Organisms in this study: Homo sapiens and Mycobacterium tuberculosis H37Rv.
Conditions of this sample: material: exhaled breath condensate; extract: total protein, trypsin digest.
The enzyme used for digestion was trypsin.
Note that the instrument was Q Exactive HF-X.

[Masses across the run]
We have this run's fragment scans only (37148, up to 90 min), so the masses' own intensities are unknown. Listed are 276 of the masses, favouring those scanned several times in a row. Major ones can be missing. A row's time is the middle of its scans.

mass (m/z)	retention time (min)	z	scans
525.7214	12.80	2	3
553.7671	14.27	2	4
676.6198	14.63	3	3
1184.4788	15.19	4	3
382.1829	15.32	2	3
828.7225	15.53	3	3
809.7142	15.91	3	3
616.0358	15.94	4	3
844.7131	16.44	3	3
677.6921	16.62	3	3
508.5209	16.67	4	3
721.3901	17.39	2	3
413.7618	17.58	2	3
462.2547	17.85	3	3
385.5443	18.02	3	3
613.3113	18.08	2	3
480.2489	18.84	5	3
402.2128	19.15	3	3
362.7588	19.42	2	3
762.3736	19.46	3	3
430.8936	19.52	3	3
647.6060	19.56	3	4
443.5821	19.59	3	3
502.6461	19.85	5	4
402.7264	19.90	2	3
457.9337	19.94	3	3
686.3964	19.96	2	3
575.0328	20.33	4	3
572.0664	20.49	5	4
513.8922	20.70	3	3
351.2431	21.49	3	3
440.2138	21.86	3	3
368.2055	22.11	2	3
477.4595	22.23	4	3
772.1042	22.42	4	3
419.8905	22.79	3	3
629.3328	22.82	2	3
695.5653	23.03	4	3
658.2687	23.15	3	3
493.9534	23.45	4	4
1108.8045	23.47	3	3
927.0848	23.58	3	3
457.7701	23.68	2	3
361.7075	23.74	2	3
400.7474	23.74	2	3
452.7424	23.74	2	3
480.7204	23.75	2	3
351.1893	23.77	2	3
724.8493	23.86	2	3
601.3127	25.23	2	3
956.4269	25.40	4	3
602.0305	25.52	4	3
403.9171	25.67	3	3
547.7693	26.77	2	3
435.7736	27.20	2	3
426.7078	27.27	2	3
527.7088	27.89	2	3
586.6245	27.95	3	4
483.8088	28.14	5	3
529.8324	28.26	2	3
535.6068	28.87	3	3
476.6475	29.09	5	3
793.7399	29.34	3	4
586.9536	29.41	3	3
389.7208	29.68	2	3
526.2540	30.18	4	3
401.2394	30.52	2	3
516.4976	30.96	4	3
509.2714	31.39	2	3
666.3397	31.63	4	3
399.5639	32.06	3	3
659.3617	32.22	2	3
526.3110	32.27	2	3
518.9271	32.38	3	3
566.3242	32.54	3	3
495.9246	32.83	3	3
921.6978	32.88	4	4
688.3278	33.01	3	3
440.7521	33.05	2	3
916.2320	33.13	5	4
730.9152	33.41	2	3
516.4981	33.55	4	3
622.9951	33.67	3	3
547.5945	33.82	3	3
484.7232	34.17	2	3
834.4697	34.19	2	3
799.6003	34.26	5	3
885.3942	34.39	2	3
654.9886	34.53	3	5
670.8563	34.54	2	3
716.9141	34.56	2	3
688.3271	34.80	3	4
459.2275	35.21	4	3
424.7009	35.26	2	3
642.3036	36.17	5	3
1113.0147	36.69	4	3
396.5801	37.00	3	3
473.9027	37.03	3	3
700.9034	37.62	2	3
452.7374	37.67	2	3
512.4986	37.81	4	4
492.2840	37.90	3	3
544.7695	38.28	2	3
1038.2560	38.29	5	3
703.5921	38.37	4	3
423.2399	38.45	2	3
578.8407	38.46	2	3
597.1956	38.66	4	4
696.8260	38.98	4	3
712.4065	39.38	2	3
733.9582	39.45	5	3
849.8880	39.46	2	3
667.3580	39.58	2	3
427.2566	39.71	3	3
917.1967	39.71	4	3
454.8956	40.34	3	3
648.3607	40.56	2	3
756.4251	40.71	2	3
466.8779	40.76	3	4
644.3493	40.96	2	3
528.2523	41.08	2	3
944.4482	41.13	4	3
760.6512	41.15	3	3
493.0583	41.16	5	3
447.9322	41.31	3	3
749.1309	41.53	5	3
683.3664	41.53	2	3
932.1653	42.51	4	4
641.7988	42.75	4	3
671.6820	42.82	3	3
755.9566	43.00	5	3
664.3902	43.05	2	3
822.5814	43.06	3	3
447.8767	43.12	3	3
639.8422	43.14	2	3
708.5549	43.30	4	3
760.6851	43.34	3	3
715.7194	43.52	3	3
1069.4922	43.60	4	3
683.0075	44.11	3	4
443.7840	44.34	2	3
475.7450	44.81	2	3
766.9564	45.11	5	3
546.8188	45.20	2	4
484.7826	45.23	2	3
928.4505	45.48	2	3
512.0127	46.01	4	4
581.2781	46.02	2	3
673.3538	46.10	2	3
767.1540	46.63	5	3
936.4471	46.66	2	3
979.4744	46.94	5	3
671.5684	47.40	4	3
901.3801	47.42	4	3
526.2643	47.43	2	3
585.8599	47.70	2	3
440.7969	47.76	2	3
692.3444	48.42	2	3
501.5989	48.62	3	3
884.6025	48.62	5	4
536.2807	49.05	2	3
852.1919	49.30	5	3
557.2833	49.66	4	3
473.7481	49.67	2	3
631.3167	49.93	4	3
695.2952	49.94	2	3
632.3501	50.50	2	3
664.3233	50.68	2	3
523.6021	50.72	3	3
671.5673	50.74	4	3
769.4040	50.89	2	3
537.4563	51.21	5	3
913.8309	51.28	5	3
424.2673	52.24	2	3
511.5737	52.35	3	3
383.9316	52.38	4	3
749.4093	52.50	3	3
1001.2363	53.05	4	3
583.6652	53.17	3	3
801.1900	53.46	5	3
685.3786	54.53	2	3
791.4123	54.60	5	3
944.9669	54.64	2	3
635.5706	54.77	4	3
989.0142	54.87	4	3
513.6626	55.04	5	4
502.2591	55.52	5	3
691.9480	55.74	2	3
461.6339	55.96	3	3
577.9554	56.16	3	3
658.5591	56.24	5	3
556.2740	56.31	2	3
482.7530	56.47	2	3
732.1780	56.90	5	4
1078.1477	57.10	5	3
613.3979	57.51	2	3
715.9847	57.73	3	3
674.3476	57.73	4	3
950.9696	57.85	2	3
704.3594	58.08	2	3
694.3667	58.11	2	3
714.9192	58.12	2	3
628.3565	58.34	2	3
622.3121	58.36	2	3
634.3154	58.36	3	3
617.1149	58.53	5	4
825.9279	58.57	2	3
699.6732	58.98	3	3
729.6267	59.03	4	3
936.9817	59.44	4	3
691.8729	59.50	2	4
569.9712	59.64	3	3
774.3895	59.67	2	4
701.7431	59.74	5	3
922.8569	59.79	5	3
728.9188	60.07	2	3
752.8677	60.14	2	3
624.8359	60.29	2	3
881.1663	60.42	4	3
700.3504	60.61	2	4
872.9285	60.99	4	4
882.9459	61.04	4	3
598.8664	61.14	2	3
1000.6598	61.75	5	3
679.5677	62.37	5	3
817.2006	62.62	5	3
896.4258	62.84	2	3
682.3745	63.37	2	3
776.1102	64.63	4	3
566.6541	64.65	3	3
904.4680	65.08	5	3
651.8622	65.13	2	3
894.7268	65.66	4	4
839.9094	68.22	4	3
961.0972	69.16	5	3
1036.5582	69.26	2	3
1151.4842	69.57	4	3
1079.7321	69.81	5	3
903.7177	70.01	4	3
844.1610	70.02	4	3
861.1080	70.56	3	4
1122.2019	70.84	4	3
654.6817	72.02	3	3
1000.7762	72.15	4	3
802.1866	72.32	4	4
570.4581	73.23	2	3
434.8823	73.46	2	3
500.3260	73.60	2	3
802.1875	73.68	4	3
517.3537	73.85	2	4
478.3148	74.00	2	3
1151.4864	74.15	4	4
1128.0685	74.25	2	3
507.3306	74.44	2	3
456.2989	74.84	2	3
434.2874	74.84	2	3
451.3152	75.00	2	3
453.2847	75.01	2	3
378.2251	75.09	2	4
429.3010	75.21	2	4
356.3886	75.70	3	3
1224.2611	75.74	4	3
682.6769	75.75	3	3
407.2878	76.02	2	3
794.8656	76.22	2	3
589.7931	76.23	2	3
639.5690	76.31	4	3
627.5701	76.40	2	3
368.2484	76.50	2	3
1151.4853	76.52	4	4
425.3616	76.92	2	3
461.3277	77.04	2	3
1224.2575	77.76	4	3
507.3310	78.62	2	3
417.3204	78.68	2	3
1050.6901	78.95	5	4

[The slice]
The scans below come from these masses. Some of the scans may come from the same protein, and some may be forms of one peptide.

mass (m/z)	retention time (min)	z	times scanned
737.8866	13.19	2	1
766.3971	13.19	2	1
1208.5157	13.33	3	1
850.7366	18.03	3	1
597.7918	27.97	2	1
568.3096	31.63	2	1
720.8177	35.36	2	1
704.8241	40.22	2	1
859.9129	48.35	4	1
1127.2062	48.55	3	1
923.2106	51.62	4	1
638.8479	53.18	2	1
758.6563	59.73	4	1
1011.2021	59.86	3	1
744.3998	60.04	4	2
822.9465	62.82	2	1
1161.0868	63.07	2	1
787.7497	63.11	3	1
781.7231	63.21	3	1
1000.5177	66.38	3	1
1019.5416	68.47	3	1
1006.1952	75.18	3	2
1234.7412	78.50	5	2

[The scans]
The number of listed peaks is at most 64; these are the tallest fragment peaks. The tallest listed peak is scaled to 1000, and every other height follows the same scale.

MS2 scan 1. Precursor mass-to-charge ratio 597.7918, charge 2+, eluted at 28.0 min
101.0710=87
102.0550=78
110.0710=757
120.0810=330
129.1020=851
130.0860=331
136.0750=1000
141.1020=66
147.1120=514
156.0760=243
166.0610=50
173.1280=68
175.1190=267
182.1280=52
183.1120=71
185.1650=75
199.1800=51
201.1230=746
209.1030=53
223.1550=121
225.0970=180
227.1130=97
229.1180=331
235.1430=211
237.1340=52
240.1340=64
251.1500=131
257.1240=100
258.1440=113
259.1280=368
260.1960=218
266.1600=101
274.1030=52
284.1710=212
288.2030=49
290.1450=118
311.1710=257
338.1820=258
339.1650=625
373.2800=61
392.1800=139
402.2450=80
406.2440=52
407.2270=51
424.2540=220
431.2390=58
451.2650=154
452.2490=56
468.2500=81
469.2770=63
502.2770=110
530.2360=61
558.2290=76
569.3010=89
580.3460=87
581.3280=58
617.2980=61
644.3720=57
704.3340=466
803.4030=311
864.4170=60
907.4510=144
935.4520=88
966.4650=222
Putative peptide: DLYVSDAFHK - 99%
Peak identities:
110.0710,H immonium
120.0810,F immonium
129.1020,y1-H2O+
130.0860,y1-NH3+
136.0750,Y immonium
147.1120,y1+
201.1230,a2+
229.1180,b2+
266.1600,y2-H2O+
274.1030,SDA internal
284.1710,y2+
392.1800,b3+
431.2390,y3+
502.2770,y4+
617.2980,y5+
704.3340,y6+
803.4030,y7+
966.4650,y8+

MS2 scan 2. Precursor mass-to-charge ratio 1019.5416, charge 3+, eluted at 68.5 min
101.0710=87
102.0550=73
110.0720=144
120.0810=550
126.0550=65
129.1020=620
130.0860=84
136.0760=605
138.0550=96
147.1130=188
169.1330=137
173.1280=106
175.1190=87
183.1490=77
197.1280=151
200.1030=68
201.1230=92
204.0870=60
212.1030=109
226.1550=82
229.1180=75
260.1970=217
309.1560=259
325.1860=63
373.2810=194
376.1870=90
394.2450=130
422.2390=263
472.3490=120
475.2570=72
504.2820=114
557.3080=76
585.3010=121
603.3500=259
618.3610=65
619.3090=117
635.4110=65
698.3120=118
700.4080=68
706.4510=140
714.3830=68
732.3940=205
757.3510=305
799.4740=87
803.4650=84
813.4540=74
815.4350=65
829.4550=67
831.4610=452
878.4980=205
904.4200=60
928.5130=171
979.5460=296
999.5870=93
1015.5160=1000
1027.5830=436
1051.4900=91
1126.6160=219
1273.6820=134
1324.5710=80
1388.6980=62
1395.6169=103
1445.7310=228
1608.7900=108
Putative peptide: VEKFDLVPVPPNLYGDFFTGDAYVILK - 99%
Peak identities:
102.0550,E immonium
120.0810,F immonium
129.1020,y1-H2O+
130.0860,y1-NH3+
136.0760,Y immonium
147.1130,y1+
169.1330,VP-CO internal
197.1280,VP internal
201.1230,a2+
212.1030,PN internal
229.1180,b2+
260.1970,y2+
309.1560,PPN internal
325.1860,PNL internal
373.2810,y3+
376.1870,FDL internal
422.2390,PPNL internal
472.3490,y4+
475.2570,FDLV internal
504.2820,b4+
585.3010,PPNLY internal
618.3610,PVPPNL internal
619.3090,b5+
635.4110,y5+
706.4510,y6+
714.3830,b6-H2O+
732.3940,b6+
803.4650,y7-H2O+
813.4540,b7-H2O+
831.4610,b7+
878.4980,y8+
928.5130,b8+
979.5460,y9+
999.5870,a9+
1015.5160,y18++
1027.5830,b9+
1126.6160,y10+
1273.6820,y11+
1388.6980,y12+
1445.7310,y13+
1608.7900,y14+

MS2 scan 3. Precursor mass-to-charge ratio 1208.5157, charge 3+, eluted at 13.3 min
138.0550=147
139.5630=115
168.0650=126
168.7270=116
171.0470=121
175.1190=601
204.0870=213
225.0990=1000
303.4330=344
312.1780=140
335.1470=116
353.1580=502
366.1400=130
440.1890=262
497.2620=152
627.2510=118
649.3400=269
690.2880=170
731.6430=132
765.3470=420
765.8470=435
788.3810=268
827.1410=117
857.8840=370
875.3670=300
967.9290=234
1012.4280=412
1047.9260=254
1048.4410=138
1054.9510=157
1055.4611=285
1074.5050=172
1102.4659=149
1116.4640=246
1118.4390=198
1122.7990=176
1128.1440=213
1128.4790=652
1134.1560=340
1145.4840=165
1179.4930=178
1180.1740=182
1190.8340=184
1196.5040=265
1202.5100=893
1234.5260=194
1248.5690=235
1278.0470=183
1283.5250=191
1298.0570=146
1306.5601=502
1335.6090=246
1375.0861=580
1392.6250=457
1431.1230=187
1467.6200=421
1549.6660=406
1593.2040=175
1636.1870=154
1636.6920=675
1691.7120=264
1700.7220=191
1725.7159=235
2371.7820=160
Putative peptide: SHQSSYGQHGSGSSQSSGYGQHGSSSGQTSGFGQHR - 99%
Protein: Filaggrin-2 (FLG2, Q5D862)
Peak identities:
175.1190,y1+
225.0990,b2+
312.1780,y2+
335.1470,b3-H2O+
353.1580,b3+
440.1890,b4+
497.2620,y4+
690.2880,b6+
765.3470,y15++
765.8470,y15++ iso1
788.3810,y7+
857.8840,y17++
875.3670,b8+
967.9290,y19++
1012.4280,b9+
1047.9260,b21++
1054.9510,y21++
1055.4611,y21++ iso1
1074.5050,y10+
1116.4640,b22++
1179.4930,b24-H2O++
1202.5100,precursor-H2O+++
1234.5260,y25++
1248.5690,y12+
1278.0470,y26++
1283.5250,b13-NH3+
1298.0570,y27-NH3++
1306.5601,y27++
1335.6090,y13+
1375.0861,y28++
1392.6250,y14+
1467.6200,y30++
1636.1870,y33++
1691.7120,y34-NH3++

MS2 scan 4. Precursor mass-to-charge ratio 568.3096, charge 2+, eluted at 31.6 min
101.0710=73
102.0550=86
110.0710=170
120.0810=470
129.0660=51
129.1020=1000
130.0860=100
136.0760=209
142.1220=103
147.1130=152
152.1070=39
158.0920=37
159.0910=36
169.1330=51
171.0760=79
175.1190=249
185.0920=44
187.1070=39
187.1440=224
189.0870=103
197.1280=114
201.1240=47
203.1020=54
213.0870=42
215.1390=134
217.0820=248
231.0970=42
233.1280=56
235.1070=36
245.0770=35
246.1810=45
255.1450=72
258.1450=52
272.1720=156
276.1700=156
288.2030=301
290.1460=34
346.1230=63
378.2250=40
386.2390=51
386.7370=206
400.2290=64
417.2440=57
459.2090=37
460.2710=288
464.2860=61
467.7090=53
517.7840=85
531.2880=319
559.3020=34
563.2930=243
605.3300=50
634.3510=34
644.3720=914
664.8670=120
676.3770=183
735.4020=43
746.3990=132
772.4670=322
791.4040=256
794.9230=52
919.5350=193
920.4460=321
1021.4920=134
Putative peptide: TDFKLNELR - 99%
Peak identities:
102.0550,E immonium
120.0810,F immonium
158.0920,y1-NH3+
175.1190,y1+
189.0870,a2+
217.0820,b2+
276.1700,FK internal
288.2030,y2+
378.2250,y6-NH3++
386.7370,y6++
417.2440,y3+
460.2710,y7++
517.7840,y8++
531.2880,y4+
559.3020,precursor-H2O++
605.3300,b5+
644.3720,y5+
772.4670,y6+
919.5350,y7+

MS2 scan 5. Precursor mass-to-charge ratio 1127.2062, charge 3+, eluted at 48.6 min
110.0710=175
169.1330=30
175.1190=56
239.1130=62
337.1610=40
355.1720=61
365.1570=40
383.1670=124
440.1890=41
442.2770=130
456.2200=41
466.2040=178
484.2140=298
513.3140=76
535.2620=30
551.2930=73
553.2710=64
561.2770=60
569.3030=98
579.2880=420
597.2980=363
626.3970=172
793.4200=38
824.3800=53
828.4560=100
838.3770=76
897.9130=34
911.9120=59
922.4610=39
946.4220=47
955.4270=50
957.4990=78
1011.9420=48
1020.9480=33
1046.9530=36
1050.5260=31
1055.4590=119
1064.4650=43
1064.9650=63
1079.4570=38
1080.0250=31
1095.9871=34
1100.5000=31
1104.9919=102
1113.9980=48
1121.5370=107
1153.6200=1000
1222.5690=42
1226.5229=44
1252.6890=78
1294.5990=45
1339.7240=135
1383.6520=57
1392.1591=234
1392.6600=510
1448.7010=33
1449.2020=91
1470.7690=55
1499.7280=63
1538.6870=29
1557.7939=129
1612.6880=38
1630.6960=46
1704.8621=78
Putative peptide: SGTHTLPVEQGDMQGHFSMSVPVESDIAPVAR - 99%
Peak identities:
110.0710,H immonium
175.1190,y1+
239.1130,TH internal
355.1720,a4+
365.1570,b4-H2O+
383.1670,b4+
442.2770,y4+
456.2200,a5+
466.2040,b5-H2O+
484.2140,b5+
513.3140,y5+
569.3030,a6+
579.2880,b6-H2O+
597.2980,b6+
626.3970,y6+
793.4200,b8+
828.4560,y8+
838.3770,b16++
911.9120,b17++
922.4610,b9+
946.4220,b18-H2O++
955.4270,b18++
957.4990,y9+
1011.9420,b19-H2O++
1020.9480,b19++
1050.5260,b10+
1055.4590,b20-H2O++
1064.4650,b20++
1064.9650,b20++ iso1
1104.9919,b21-H2O++
1113.9980,b21++
1121.5370,precursor-NH3+++
1153.6200,y11+
1222.5690,b12+
1252.6890,y12+
1339.7240,y13+
1383.6520,y26-NH3++
1392.1591,y26++
1392.6600,y26++ iso1
1448.7010,y27++
1449.2020,y27++ iso1
1470.7690,y14+
1538.6870,b15+
1557.7939,y15+
1704.8621,y16+

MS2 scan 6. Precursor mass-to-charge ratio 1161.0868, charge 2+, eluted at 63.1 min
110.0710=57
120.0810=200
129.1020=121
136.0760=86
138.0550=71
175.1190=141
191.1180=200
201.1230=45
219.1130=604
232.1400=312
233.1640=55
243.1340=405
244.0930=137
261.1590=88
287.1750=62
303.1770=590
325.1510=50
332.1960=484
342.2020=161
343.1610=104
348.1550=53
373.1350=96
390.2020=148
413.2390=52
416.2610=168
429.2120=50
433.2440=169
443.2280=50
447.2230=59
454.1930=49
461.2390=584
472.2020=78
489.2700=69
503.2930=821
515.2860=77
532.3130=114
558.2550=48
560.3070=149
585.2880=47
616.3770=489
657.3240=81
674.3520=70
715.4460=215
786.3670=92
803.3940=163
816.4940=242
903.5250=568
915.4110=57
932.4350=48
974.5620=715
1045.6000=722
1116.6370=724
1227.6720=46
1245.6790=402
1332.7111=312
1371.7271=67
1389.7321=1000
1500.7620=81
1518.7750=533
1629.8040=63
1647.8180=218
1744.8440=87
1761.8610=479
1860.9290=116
Putative peptide: AFLEVNEEGSEAAASTVISIAGR - 99%
Peak identities:
120.0810,F immonium
175.1190,y1+
191.1180,a2+
201.1230,TV internal
219.1130,b2+
232.1400,y2+
233.1640,FL-CO internal
243.1340,LE internal
244.0930,NE internal
261.1590,FL internal
303.1770,y3+
325.1510,EVN-H2O internal
332.1960,b3+
342.2020,LEV internal
343.1610,EVN internal
373.1350,NEE internal
390.2020,FLE internal
416.2610,y4+
433.2440,a4+
443.2280,b4-H2O+
461.2390,b4+
472.2020,EVNE internal
489.2700,FLEV internal
503.2930,y5+
532.3130,a5+
560.3070,b5+
616.3770,y6+
657.3240,b6-NH3+
674.3520,b6+
715.4460,y7+
786.3670,b7-NH3+
803.3940,b7+
816.4940,y8+
903.5250,y9+
915.4110,b8-NH3+
932.4350,b8+
974.5620,y10+
1045.6000,y11+
1116.6370,y12+
1227.6720,y13-H2O+
1245.6790,y13+
1332.7111,y14+
1371.7271,y15-H2O+
1389.7321,y15+
1500.7620,y16-H2O+
1518.7750,y16+
1629.8040,y17-H2O+
1647.8180,y17+
1744.8440,y18-NH3+
1761.8610,y18+
1860.9290,y19+

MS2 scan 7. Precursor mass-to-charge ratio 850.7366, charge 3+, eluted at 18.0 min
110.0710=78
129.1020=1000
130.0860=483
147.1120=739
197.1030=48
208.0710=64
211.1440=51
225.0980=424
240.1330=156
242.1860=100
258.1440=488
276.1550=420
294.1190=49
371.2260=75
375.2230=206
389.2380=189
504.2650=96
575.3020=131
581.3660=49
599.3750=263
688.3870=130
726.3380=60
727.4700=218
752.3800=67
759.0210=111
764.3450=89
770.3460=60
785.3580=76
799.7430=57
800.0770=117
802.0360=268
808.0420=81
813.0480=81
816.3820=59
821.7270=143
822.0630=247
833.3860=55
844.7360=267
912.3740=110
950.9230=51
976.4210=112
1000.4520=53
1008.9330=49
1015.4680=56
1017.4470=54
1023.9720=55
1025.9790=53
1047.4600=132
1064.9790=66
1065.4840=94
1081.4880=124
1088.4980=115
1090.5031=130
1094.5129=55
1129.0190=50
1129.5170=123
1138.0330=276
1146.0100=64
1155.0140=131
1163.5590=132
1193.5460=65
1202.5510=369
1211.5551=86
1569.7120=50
Putative peptide: KESEAVEWQ[Deamidated]QKAQM[Oxidation]VQEDLEK - 50% or KESEAVEWQQ[Deamidated]KAQM[Oxidation]VQEDLEK - 10% or KESEAVEWQQKAQ[Deamidated]M[Oxidation]VQEDLEK - 5% or KESEAVEWQQKAQM[Oxidation]VQ[Deamidated]EDLEK - 5% or other - 30%
Protein: Moesin (MSN, P26038), if the peptide is right
Peak identities, assuming the first:
129.1020,y1-H2O+
130.0860,y1-NH3+
147.1120,y1+
240.1330,b2-H2O+
258.1440,b2+
276.1550,y2+
371.2260,y3-H2O+
389.2380,y3+
504.2650,y4+
808.0420,y20+++
844.7360,precursor-H2O+++
1015.4680,b17-NH3++
1023.9720,b17++
1081.4880,b18++
1094.5129,y18-H2O++
1129.0190,b19-H2O++
1129.5170,b19-NH3++
1138.0330,b19++
1193.5460,b20-H2O++
1202.5510,b20++
1211.5551,y20++

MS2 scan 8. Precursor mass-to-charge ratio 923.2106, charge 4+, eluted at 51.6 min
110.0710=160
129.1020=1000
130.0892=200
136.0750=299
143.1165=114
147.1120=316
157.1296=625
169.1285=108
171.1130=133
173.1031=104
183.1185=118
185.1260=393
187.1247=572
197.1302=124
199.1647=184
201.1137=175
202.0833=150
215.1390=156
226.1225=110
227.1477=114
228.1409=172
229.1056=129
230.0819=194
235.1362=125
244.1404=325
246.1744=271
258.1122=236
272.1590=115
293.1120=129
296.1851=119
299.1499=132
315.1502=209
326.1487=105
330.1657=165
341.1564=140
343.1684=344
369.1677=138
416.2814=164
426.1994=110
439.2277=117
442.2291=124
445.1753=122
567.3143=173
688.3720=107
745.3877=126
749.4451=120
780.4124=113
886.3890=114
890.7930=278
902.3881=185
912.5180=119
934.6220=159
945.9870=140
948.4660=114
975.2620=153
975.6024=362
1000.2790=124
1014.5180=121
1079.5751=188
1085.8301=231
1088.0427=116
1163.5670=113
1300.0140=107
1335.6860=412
Putative peptide: unassigned

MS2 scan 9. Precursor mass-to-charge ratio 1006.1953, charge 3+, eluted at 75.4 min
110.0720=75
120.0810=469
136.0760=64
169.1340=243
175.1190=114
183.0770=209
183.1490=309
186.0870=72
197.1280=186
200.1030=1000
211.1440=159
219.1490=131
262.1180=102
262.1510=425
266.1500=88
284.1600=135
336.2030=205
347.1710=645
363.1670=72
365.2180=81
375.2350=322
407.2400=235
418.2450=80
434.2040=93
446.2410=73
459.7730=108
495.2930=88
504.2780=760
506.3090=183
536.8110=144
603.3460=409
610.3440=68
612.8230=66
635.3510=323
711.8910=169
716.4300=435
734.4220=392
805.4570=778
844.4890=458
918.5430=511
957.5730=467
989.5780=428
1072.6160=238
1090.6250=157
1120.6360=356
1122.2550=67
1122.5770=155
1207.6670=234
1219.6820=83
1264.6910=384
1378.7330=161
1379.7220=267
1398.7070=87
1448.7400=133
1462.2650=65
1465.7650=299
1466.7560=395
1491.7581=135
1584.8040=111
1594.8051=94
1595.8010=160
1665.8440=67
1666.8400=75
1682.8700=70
Putative peptide: VVHAVEVALATFNAESNGSYLQLVEISR - 99%
Peak identities:
110.0720,H immonium
120.0810,F immonium
136.0760,Y immonium
175.1190,y1+
186.0870,NA internal
262.1180,FN internal
262.1510,y2+
336.2030,b3+
363.1670,TFN internal
375.2350,y3+
407.2400,b4+
434.2040,ATFN internal
459.7730,b9++
495.2930,b10++
504.2780,y4+
506.3090,b5+
536.8110,b11-H2O++
603.3460,y5+
610.3440,b12-H2O++
635.3510,b6+
711.8910,b14++
716.4300,y6+
734.4220,b7+
805.4570,b8+
844.4890,y7+
918.5430,b9+
957.5730,y8+
989.5780,b10+
1072.6160,b11-H2O+
1090.6250,b11+
1120.6360,y9+
1207.6670,y10+
1219.6820,b12-H2O+
1264.6910,y11+
1378.7330,y12+
1448.7400,y13-NH3+
1465.7650,y13+
1466.7560,y13+ iso1
1594.8051,y14+
1595.8010,y14+ iso1
1665.8440,y15+
1666.8400,y15+ iso1

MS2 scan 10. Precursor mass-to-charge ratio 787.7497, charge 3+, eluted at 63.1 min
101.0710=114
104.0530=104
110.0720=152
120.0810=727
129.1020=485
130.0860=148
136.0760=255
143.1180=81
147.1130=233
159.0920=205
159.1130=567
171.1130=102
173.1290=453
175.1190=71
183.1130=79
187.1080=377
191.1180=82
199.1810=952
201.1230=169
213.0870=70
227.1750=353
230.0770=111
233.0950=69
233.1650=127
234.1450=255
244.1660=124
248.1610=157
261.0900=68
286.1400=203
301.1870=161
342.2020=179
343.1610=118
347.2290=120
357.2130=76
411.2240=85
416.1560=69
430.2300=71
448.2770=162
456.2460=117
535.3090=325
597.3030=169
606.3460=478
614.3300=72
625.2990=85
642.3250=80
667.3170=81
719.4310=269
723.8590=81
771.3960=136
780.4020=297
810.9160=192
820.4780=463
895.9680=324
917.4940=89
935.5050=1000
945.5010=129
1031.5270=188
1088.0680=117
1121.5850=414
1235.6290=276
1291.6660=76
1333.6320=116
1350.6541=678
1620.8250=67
Putative peptide: SVLGDVGITEVFSD[Dehydrated]RADLSGITK - 10% or SVLGDVGITEVFSDRAD[Dehydrated]LSGITK - 10% or SVLGDVGITEVFS[Dehydrated]DRADLSGITK - 5% or SVLGDVGITEVFSDRADLS[Dehydrated]GITK - 5% or other - 70%
Peak identities, assuming the first:
120.0810,F immonium
129.1020,y1-H2O+
130.0860,y1-NH3+
147.1130,y1+
159.1130,a2+
187.1080,b2+
201.1230,y4-NH3++
248.1610,y2+
286.1400,LGD internal
357.2130,b4+
810.9160,y15++
895.9680,y17++
945.5010,y18++
1031.5270,y20++
1088.0680,y21++
1291.6660,y12+
1620.8250,y15+

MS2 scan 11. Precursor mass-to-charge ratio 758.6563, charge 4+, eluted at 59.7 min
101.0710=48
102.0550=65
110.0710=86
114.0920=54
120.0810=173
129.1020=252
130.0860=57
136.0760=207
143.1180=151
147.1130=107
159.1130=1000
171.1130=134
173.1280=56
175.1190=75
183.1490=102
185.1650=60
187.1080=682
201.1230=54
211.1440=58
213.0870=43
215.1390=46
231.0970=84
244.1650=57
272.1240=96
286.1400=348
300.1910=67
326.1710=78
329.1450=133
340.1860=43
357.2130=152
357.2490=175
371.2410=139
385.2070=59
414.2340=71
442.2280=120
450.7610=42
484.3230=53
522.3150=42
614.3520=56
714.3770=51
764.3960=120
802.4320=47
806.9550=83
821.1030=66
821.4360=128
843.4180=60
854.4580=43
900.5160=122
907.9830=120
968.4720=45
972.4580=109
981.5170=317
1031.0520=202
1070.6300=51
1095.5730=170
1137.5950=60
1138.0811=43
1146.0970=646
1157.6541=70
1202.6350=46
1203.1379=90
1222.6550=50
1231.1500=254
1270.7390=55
Putative peptide: SVLGDVGITEVFSDRADLSGITK[Carbamidomethyl]EQPLK - 70% or other - 30%
Peak identities:
101.0710,Q immonium
102.0550,E immonium
120.0810,F immonium
129.1020,y1-H2O+
130.0860,y1-NH3+
143.1180,LG-CO internal
147.1130,y1+
159.1130,a2+
171.1130,LG internal
173.1280,LS-CO internal
183.1490,PL-CO internal
187.1080,b2+
201.1230,LS internal
211.1440,PL internal
213.0870,TE-H2O internal
215.1390,IT internal
231.0970,TE internal
272.1240,GDV internal
286.1400,LGD internal
300.1910,b3+
329.1450,GDVG internal
357.2130,b4+
357.2490,y3+
385.2070,VLGD internal
450.7610,y7++
614.3520,y5+
764.3960,y20+++
806.9550,y14++
821.1030,y22+++
821.4360,y22+++ iso1
900.5160,y7+
907.9830,y16++
981.5170,y17++
1031.0520,y18++
1070.6300,y9+
1095.5730,y19++
1137.5950,y20-NH3++
1146.0970,y20++
1157.6541,y10+
1202.6350,y21++
1203.1379,y21++ iso1
1231.1500,y22++
1270.7390,y11+

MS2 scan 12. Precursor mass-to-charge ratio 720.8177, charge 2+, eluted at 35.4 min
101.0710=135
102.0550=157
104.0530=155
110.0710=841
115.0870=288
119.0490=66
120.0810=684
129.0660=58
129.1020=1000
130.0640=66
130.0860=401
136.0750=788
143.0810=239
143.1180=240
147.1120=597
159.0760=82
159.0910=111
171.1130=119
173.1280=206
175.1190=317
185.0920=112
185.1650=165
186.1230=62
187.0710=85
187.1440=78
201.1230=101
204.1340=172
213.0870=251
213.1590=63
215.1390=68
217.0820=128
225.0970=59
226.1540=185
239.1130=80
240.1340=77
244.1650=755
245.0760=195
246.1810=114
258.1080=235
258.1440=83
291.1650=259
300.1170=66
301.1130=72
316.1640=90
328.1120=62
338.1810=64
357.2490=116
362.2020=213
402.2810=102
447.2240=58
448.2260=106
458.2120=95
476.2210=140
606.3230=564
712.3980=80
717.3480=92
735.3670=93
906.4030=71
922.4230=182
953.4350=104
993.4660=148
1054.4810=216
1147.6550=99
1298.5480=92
Putative peptide: AADETW[Dioxidation]EPFASGK - 90%
Peak identities:
102.0550,E immonium
115.0870,a2+
120.0810,F immonium
129.1020,y1-H2O+
130.0860,y1-NH3+
143.0810,b2+
147.1120,y1+
159.0910,W immonium
186.1230,y2-H2O+
204.1340,y2+
258.1080,b3+
291.1650,y3+
316.1640,PFA internal
362.2020,y4+
606.3230,y6+
717.3480,y7-H2O+
735.3670,y7+
953.4350,y8+
1054.4810,y9+
1298.5480,y11+

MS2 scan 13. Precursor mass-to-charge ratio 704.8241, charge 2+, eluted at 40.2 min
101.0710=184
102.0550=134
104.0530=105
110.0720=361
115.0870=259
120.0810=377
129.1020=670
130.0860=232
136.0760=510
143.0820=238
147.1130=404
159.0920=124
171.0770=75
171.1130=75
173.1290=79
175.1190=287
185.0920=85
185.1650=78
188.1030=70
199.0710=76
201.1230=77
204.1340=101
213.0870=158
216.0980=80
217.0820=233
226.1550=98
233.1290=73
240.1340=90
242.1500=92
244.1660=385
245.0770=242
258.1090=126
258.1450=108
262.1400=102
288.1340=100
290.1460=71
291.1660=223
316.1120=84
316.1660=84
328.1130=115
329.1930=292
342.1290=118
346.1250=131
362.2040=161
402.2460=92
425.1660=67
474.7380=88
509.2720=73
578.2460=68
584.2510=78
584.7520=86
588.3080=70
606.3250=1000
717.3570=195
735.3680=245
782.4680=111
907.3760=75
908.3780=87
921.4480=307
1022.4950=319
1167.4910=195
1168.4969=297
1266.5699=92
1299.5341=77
Against scan 12, this peptide measures about 31.99 Da lighter. Shared peaks include that scan's b2+, b3+, y1+, y2+, y3+, y4+, y6+ and y7+. Moved by the same mass: scan 12's y8+ to 921.4480, y9+ to 1022.4950, y11+ to 1266.5699.
Putative peptide: AADETWEPFASGK - 99%
Peak identities:
102.0550,E immonium
115.0870,a2+
120.0810,F immonium
129.1020,y1-H2O+
130.0860,y1-NH3+
143.0820,b2+
147.1130,y1+
159.0920,W immonium
204.1340,y2+
216.0980,ASG internal
258.1090,b3+
291.1660,y3+
316.1120,ADE internal
316.1660,PFA internal
328.1130,DET-H2O internal
346.1250,DET internal
362.2040,y4+
509.2720,y5+
606.3250,y6+
717.3570,y7-H2O+
735.3680,y7+
921.4480,y8+
1022.4950,y9+
1266.5699,y11+

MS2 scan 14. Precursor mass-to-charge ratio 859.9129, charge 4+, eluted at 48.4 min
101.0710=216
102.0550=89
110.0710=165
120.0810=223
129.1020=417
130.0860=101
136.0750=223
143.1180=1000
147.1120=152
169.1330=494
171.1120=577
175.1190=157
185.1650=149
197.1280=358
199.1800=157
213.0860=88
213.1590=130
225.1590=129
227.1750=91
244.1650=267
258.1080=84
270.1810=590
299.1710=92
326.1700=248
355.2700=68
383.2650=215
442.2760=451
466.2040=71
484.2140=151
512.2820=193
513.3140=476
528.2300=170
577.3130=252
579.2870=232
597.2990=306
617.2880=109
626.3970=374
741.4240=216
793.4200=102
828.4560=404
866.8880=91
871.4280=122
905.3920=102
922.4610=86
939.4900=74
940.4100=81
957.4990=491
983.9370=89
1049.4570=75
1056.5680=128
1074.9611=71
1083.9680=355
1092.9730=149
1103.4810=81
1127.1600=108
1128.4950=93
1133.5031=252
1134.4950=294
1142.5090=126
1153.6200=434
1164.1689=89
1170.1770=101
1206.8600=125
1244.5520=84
Relative to scan 5, the neutral mass is about 57.03 Da heavier. Shared peaks include scan 5's b9+, y1+, y4+, y5+, y6+, y8+, y9+ and y11+. Moved by the same mass, divided by the ion's charge: that scan's b16++ to 866.8880, b18++ to 983.9370, b19++ to 1049.4570, b20++ to 1092.9730, b21++ to 1142.5090.
Putative peptide: SGTHTLPVEQGDMQGH[Carbamidomethyl]FSMSVPVESDIAPVAR - 55% or SGTHTLPVEQGDM[Carbamidomethyl]QGHFSMSVPVESDIAPVAR - 10% or other - 35%
Peak identities, assuming the first:
101.0710,Q immonium
102.0550,E immonium
110.0710,H immonium
120.0810,F immonium
143.1180,VA-CO internal
169.1330,PV-CO internal
171.1120,VA internal
175.1190,y1+
197.1280,PV internal
258.1080,EQ internal
326.1700,PVE internal
442.2760,y4+
466.2040,b5-H2O+
484.2140,b5+
513.3140,y5+
528.2300,PVESD internal
577.3130,y11++
579.2870,b6-H2O+
597.2990,b6+
626.3970,y6+
741.4240,y7+
793.4200,b8+
828.4560,y8+
866.8880,b16++
922.4610,b9+
939.4900,y9-H2O+
957.4990,y9+
983.9370,b18++
1049.4570,b19++
1056.5680,y10+
1083.9680,b20-H2O++
1092.9730,b20++
1133.5031,b21-H2O++
1142.5090,b21++
1153.6200,y11+

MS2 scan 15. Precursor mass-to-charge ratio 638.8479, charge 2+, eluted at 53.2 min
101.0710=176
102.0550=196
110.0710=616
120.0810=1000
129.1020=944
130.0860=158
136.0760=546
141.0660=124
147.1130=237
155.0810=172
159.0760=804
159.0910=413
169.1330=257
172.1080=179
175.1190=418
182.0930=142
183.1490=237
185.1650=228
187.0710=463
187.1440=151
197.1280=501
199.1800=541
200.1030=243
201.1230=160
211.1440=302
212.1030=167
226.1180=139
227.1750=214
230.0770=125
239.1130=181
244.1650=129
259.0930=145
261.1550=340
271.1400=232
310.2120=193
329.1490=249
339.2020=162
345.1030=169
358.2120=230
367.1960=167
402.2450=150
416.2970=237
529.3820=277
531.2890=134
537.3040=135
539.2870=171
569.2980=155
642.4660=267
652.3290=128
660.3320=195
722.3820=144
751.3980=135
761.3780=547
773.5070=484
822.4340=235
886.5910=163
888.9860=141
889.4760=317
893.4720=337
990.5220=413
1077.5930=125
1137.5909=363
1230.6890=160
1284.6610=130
Putative peptide: QAALAAVDYINK - 99%
Peak identities:
101.0710,a1+
129.1020,y1-H2O+
130.0860,y1-NH3+
136.0760,Y immonium
147.1130,y1+
172.1080,a2+
182.0930,b2-H2O+
200.1030,b2+
261.1550,y2+
271.1400,b3+
367.1960,b4-NH3+
537.3040,y4+
652.3290,y5+
722.3820,b8-H2O+
751.3980,y6+
822.4340,y7+
893.4720,y8+
1077.5930,y10+

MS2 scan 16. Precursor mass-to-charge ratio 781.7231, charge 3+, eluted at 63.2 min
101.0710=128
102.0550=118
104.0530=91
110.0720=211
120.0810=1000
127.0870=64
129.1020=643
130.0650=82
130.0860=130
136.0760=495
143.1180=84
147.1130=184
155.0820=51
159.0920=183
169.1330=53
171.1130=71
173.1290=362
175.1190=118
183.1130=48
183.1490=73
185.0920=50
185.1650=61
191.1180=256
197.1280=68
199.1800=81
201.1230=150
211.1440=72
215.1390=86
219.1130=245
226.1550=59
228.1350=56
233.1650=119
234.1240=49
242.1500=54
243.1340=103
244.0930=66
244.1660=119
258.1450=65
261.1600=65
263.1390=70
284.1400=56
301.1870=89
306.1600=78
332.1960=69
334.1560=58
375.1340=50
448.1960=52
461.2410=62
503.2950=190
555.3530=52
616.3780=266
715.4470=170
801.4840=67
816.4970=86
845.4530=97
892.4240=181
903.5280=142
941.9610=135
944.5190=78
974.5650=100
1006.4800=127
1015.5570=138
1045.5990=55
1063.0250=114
Relative to scan 6, the neutral mass is about 21.99 Da heavier. Recurring here: scan 6's y1+, y5+, y6+, y7+, y8+, y9+, y10+ and y11+.
Putative peptide: AFLEVNEEGSEAAASTVISIAGR plus a sodium ion in place of a proton (+21.982 Da), site not determined - 90%
Peak identities:
102.0550,E immonium
120.0810,F immonium
175.1190,y1+
191.1180,a2+
219.1130,b2+
242.1500,IAG internal
332.1960,b3+
461.2410,b4+
503.2950,y5+
616.3780,y6+
715.4470,y7+
816.4970,y8+
892.4240,y18++
903.5280,y9+
941.9610,y19++
974.5650,y10+
1006.4800,y20++
1045.5990,y11+
1063.0250,y21++

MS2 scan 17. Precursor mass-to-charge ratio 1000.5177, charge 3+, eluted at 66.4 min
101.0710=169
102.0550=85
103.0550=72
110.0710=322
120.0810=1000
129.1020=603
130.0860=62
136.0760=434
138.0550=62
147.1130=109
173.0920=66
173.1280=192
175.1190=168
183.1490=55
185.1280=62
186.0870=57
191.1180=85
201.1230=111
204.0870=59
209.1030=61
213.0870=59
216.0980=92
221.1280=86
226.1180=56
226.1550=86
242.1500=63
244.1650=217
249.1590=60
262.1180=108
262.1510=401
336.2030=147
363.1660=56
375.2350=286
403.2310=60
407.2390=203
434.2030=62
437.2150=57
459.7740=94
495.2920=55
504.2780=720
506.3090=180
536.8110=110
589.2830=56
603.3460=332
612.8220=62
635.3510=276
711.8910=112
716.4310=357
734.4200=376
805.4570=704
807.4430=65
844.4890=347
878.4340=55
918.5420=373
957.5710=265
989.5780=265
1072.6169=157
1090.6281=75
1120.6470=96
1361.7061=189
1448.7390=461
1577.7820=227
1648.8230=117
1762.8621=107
Against scan 9, the neutral mass is about 17.03 Da lighter. The peaks in common include scan 9's y2+, y3+, y4+, y5+, y6+, y7+, y8+ and y9+. Moved by the same mass: scan 9's y12+ to 1361.7061, y13+ to 1448.7390, y14+ to 1577.7820, y15+ to 1648.8230.
Putative peptide: VVHAVEVALATFNAESN[Ammonia-loss]GSYLQLVEISR - 70% or other - 30%
Peak identities:
101.0710,Q immonium
102.0550,E immonium
110.0710,H immonium
120.0810,F immonium
136.0760,Y immonium
173.0920,AT internal
173.1280,IS-CO internal
175.1190,y1+
185.1280,AL internal
186.0870,NA internal
201.1230,IS internal
209.1030,HA internal
242.1500,LQ internal
262.1180,FN internal
262.1510,y2+
336.2030,b3+
363.1660,TFN internal
375.2350,y3+
403.2310,b8++
407.2390,b4+
434.2030,ATFN internal
437.2150,HAVE internal
459.7740,b9++
495.2920,b10++
504.2780,y4+
506.3090,b5+
536.8110,b11-H2O++
603.3460,y5+
635.3510,b6+
711.8910,b14++
716.4310,y6+
734.4200,b7+
805.4570,b8+
844.4890,y7+
918.5420,b9+
957.5710,y8+
989.5780,b10+
1072.6169,b11-H2O+
1090.6281,b11+
1120.6470,y9+
1361.7061,y12+
1448.7390,y13+
1577.7820,y14+
1648.8230,y15+
1762.8621,y16+

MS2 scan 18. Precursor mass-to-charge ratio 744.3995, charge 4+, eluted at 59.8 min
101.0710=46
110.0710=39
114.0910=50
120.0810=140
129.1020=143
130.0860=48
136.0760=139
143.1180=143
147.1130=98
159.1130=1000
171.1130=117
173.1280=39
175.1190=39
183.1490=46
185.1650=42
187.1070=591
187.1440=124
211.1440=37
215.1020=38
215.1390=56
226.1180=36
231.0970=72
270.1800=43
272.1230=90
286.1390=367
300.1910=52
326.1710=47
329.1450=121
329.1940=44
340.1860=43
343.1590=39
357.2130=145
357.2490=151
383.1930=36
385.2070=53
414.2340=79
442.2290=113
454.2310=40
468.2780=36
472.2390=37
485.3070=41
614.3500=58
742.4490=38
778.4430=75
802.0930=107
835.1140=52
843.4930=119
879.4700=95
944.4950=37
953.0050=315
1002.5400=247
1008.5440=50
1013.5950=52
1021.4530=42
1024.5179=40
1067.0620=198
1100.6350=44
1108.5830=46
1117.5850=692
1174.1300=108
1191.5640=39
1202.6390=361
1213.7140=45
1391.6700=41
Putative peptide: SVLGDVGITEVFSDRADLSGITKEQPLK - 99%
Peak identities:
101.0710,Q immonium
120.0810,F immonium
129.1020,y1-H2O+
130.0860,y1-NH3+
143.1180,LG-CO internal
147.1130,y1+
159.1130,a2+
171.1130,LG internal
183.1490,PL-CO internal
187.1070,b2+
187.1440,IT-CO internal
211.1440,PL internal
215.1020,DV internal
215.1390,IT internal
226.1180,QP internal
231.0970,TE internal
270.1800,VLG internal
272.1230,GDV internal
286.1390,LGD internal
300.1910,b3+
329.1450,GDVG internal
357.2130,b4+
357.2490,y3+
385.2070,VLGD internal
454.2310,b5-H2O+
468.2780,y4-NH3+
472.2390,b5+
485.3070,y4+
614.3500,y5+
742.4490,y6+
778.4430,y14++
802.0930,y22+++
835.1140,y23+++
843.4930,y7+
879.4700,y16++
944.4950,y17-NH3++
953.0050,y17++
1002.5400,y18++
1013.5950,y9+
1067.0620,y19++
1100.6350,y10+
1108.5830,y20-H2O++
1117.5850,y20++
1174.1300,y21++
1202.6390,y22++
1213.7140,y11+

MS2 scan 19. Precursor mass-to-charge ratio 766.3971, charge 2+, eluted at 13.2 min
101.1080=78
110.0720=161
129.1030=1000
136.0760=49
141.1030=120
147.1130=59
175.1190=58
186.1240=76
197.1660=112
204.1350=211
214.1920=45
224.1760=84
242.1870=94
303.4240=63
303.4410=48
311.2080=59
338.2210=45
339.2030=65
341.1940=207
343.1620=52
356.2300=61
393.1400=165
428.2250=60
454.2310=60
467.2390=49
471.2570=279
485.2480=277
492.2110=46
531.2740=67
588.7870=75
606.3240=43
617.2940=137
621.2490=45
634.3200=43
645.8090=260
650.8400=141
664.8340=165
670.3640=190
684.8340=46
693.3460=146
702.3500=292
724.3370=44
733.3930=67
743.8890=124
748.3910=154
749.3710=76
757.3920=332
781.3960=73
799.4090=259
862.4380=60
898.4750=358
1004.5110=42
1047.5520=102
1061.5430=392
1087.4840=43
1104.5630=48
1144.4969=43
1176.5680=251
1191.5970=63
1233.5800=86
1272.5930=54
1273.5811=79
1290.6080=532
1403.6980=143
Putative peptide: KINDYVEK[Carbamidomethyl]GSHGK - 90%
Peak identities:
101.1080,a1+
110.0720,H immonium
129.1030,y1-H2O+
136.0760,Y immonium
147.1130,y1+
186.1240,y2-H2O+
204.1350,y2+
214.1920,a2+
224.1760,b2-H2O+
242.1870,b2+
338.2210,b3-H2O+
339.2030,b3-NH3+
341.1940,y3+
343.1620,IND internal
356.2300,b3+
393.1400,NDY internal
428.2250,y4+
454.2310,b4-NH3+
467.2390,y5-H2O+
471.2570,b4+
485.2480,y5+
492.2110,NDYV internal
531.2740,y9++
588.7870,y10++
606.3240,a5+
617.2940,b5-NH3+
634.3200,b5+
645.8090,y11++
664.8340,b11++
670.3640,y6+
684.8340,b12-NH3++
693.3460,b12++
702.3500,y12++
733.3930,b6+
757.3920,precursor-H2O++
781.3960,y7-H2O+
799.4090,y7+
862.4380,b7+
898.4750,y8+
1047.5520,b8+
1061.5430,y9+
1104.5630,b9+
1176.5680,y10+
1191.5970,b10+
1272.5930,y11-H2O+
1273.5811,y11-NH3+
1290.6080,y11+
1403.6980,y12+

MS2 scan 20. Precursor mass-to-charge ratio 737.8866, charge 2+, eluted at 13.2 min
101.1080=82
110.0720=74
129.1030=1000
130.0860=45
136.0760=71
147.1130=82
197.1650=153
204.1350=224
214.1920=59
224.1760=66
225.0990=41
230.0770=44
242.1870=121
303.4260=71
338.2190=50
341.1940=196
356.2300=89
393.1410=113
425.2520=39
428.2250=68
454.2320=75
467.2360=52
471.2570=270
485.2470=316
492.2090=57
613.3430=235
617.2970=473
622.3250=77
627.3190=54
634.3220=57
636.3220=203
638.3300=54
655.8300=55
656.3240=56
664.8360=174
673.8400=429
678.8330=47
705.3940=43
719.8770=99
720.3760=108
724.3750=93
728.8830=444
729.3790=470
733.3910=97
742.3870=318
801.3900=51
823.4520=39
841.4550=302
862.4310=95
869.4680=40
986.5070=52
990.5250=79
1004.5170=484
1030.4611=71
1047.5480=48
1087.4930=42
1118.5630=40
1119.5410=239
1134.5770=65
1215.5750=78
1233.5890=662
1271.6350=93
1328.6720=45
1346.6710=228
Relative to scan 19, this peptide measures about 57.02 Da lighter. Shared peaks include that scan's b5+, b6+, b7+, y1+, y2+, y3+, y4+ and y5+. Moved by the same mass, divided by the ion's charge: scan 19's b8+ to 990.5250, b9+ to 1047.5480, b10+ to 1134.5770, b11++ to 636.3220, b12++ to 664.8360.
Putative peptide: KINDYVEKGSHGK - 99%
Peak identities:
101.1080,a1+
110.0720,H immonium
129.1030,y1-H2O+
130.0860,y1-NH3+
136.0760,Y immonium
147.1130,y1+
204.1350,y2+
214.1920,a2+
224.1760,b2-H2O+
225.0990,SH internal
230.0770,ND internal
242.1870,b2+
338.2190,b3-H2O+
341.1940,y3+
356.2300,b3+
393.1410,NDY internal
428.2250,y4+
454.2320,b4-NH3+
467.2360,y5-H2O+
471.2570,b4+
485.2470,y5+
492.2090,NDYV internal
613.3430,y6+
617.2970,y11++
627.3190,b11-H2O++
634.3220,b5+
636.3220,b11++
655.8300,b12-H2O++
656.3240,b12-NH3++
664.8360,b12++
673.8400,y12++
705.3940,a6+
724.3750,y7-H2O+
728.8830,precursor-H2O++
729.3790,precursor-NH3++
733.3910,b6+
742.3870,y7+
841.4550,y8+
862.4310,b7+
986.5070,y9-H2O+
990.5250,b8+
1004.5170,y9+
1047.5480,b9+
1119.5410,y10+
1134.5770,b10+
1215.5750,y11-H2O+
1233.5890,y11+
1271.6350,b11+
1328.6720,b12+
1346.6710,y12+

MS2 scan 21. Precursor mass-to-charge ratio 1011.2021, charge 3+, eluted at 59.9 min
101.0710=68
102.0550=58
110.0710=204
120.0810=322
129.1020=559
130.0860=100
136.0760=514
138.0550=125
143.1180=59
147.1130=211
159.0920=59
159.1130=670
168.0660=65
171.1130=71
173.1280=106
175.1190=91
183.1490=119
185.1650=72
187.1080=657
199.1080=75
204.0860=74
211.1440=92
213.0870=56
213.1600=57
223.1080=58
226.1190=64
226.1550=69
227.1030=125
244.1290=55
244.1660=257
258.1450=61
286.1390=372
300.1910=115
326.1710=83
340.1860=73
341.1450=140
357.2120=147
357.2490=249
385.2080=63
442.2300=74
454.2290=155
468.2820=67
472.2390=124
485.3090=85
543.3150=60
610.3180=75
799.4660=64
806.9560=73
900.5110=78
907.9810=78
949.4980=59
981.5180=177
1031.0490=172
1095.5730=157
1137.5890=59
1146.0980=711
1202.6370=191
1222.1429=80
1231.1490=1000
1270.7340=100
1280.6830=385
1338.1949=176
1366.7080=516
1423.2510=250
Against scan 18, the neutral mass is about 57.02 Da heavier. The peaks in common include that scan's b2+, b3+, b4+, b5+, y1+, y3+ and y4+. Moved by the same mass, divided by the ion's charge: that scan's y6+ to 799.4660, y7+ to 900.5110, y11+ to 1270.7340, y14++ to 806.9560, y16++ to 907.9810.
Putative peptide: SVLGDVGITEVFSDRADLSGITK[Carbamidomethyl]EQPLK - 60% or SVLGDVGITEVFSDRADLSGITKE[Carbamidomethyl]QPLK - 15% or other - 25%
Peak identities, assuming the first:
101.0710,Q immonium
102.0550,E immonium
120.0810,F immonium
129.1020,y1-H2O+
130.0860,y1-NH3+
143.1180,LG-CO internal
147.1130,y1+
159.1130,a2+
171.1130,LG internal
183.1490,PL-CO internal
185.1650,VL-CO internal
187.1080,b2+
211.1440,PL internal
213.1600,VL internal
226.1190,QP internal
258.1450,LSG internal
286.1390,LGD internal
300.1910,b3+
357.2120,b4+
357.2490,y3+
385.2080,VLGD internal
454.2290,b5-H2O+
468.2820,y4-NH3+
472.2390,b5+
485.3090,y4+
610.3180,b7-H2O+
799.4660,y6+
806.9560,y14++
900.5110,y7+
907.9810,y16++
981.5180,y17++
1031.0490,y18++
1095.5730,y19++
1137.5890,y20-NH3++
1146.0980,y20++
1202.6370,y21++
1222.1429,y22-H2O++
1231.1490,y22++
1270.7340,y11+
1280.6830,y23++
1366.7080,y25++
1423.2510,y26++

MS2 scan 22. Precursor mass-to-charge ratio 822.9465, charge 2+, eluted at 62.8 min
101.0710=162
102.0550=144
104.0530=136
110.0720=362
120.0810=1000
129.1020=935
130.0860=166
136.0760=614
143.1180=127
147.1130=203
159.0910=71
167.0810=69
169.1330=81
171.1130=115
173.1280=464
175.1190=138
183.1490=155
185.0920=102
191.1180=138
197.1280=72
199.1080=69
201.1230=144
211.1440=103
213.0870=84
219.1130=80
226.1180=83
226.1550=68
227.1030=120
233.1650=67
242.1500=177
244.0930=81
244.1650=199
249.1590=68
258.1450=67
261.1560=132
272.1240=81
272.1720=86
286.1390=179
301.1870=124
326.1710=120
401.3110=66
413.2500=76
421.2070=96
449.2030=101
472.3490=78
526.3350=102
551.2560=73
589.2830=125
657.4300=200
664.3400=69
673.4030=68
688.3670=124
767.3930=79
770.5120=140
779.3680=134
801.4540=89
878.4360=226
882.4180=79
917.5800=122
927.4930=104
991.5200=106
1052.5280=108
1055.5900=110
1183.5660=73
Putative peptide: not identified

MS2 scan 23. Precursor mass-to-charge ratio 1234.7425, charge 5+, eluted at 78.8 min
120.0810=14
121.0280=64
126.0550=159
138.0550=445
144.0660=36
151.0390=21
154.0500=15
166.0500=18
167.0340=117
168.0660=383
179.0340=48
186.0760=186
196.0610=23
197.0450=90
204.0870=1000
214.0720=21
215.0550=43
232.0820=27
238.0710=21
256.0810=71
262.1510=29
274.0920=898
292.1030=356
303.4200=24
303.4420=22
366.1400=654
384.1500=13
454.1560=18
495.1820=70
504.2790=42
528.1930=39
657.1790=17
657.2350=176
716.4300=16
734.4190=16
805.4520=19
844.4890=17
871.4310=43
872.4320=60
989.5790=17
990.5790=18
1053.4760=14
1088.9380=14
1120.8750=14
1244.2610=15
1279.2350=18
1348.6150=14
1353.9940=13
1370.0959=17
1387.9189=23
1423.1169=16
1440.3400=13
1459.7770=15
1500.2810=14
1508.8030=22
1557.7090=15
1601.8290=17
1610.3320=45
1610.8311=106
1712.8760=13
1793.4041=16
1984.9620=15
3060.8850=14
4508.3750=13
Putative peptide: VVHAVEVALATFNAESN[Glycan:HexNAc5Hex6NeuAc4]GSYLQLVEISR via the M+1 peak - 90%
Peak identities:
120.0810,F immonium
138.0550,HexNAc fragment oxonium
144.0660,HexNAc fragment oxonium
168.0660,HexNAc-2H2O oxonium
186.0760,HexNAc-H2O oxonium
204.0870,HexNAc oxonium
262.1510,y2+
274.0920,NeuAc-H2O oxonium
292.1030,NeuAc oxonium
366.1400,HexHexNAc oxonium
504.2790,y4+
528.1930,Hex2HexNAc oxonium
657.2350,HexHexNAcNeuAc oxonium
716.4300,y6+
734.4190,b7+
805.4520,b8+
844.4890,y7+
989.5790,b10+
990.5790,b10+ iso1
1508.8030,Y0++
1610.3320,Y1++
1610.8311,Y1++ iso1

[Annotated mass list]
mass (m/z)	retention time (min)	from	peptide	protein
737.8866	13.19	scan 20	KINDYVEKGSHGK	-
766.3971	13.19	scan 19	KINDYVEK[Carbamidomethyl]GSHGK	-
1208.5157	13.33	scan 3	SHQSSYGQHGSGSSQSSGYGQHGSSSGQTSGFGQHR	FLG2
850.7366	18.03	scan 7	KESEAVEWQ[Deamidated]QKAQM[Oxidation]VQEDLEK (uncertain)	MSN, if the peptide is right
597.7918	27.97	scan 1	DLYVSDAFHK	-
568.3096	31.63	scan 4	TDFKLNELR	-
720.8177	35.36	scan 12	AADETW[Dioxidation]EPFASGK	-
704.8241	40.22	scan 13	AADETWEPFASGK	-
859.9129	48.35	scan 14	SGTHTLPVEQGDMQGH[Carbamidomethyl]FSMSVPVESDIAPVAR (uncertain)	-
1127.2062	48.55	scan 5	SGTHTLPVEQGDMQGHFSMSVPVESDIAPVAR	-
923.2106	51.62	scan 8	unassigned	-
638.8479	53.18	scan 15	QAALAAVDYINK	-
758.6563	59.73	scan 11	SVLGDVGITEVFSDRADLSGITK[Carbamidomethyl]EQPLK (uncertain)	-
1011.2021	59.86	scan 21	SVLGDVGITEVFSDRADLSGITK[Carbamidomethyl]EQPLK (uncertain)	-
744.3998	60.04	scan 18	SVLGDVGITEVFSDRADLSGITKEQPLK	-
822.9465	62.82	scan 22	unassigned	-
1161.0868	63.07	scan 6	AFLEVNEEGSEAAASTVISIAGR	-
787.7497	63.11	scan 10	SVLGDVGITEVFSD[Dehydrated]RADLSGITK (only a guess)	-
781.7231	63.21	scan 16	AFLEVNEEGSEAAASTVISIAGR, carrying a sodium ion in place of a proton (+21.982 Da) at an undetermined site	-
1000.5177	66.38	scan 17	VVHAVEVALATFNAESN[Ammonia-loss]GSYLQLVEISR (uncertain)	-
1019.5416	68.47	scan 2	VEKFDLVPVPPNLYGDFFTGDAYVILK	-
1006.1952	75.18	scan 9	VVHAVEVALATFNAESNGSYLQLVEISR	-
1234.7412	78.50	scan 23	VVHAVEVALATFNAESN[Glycan:HexNAc5Hex6NeuAc4]GSYLQLVEISR via the M+1 peak	-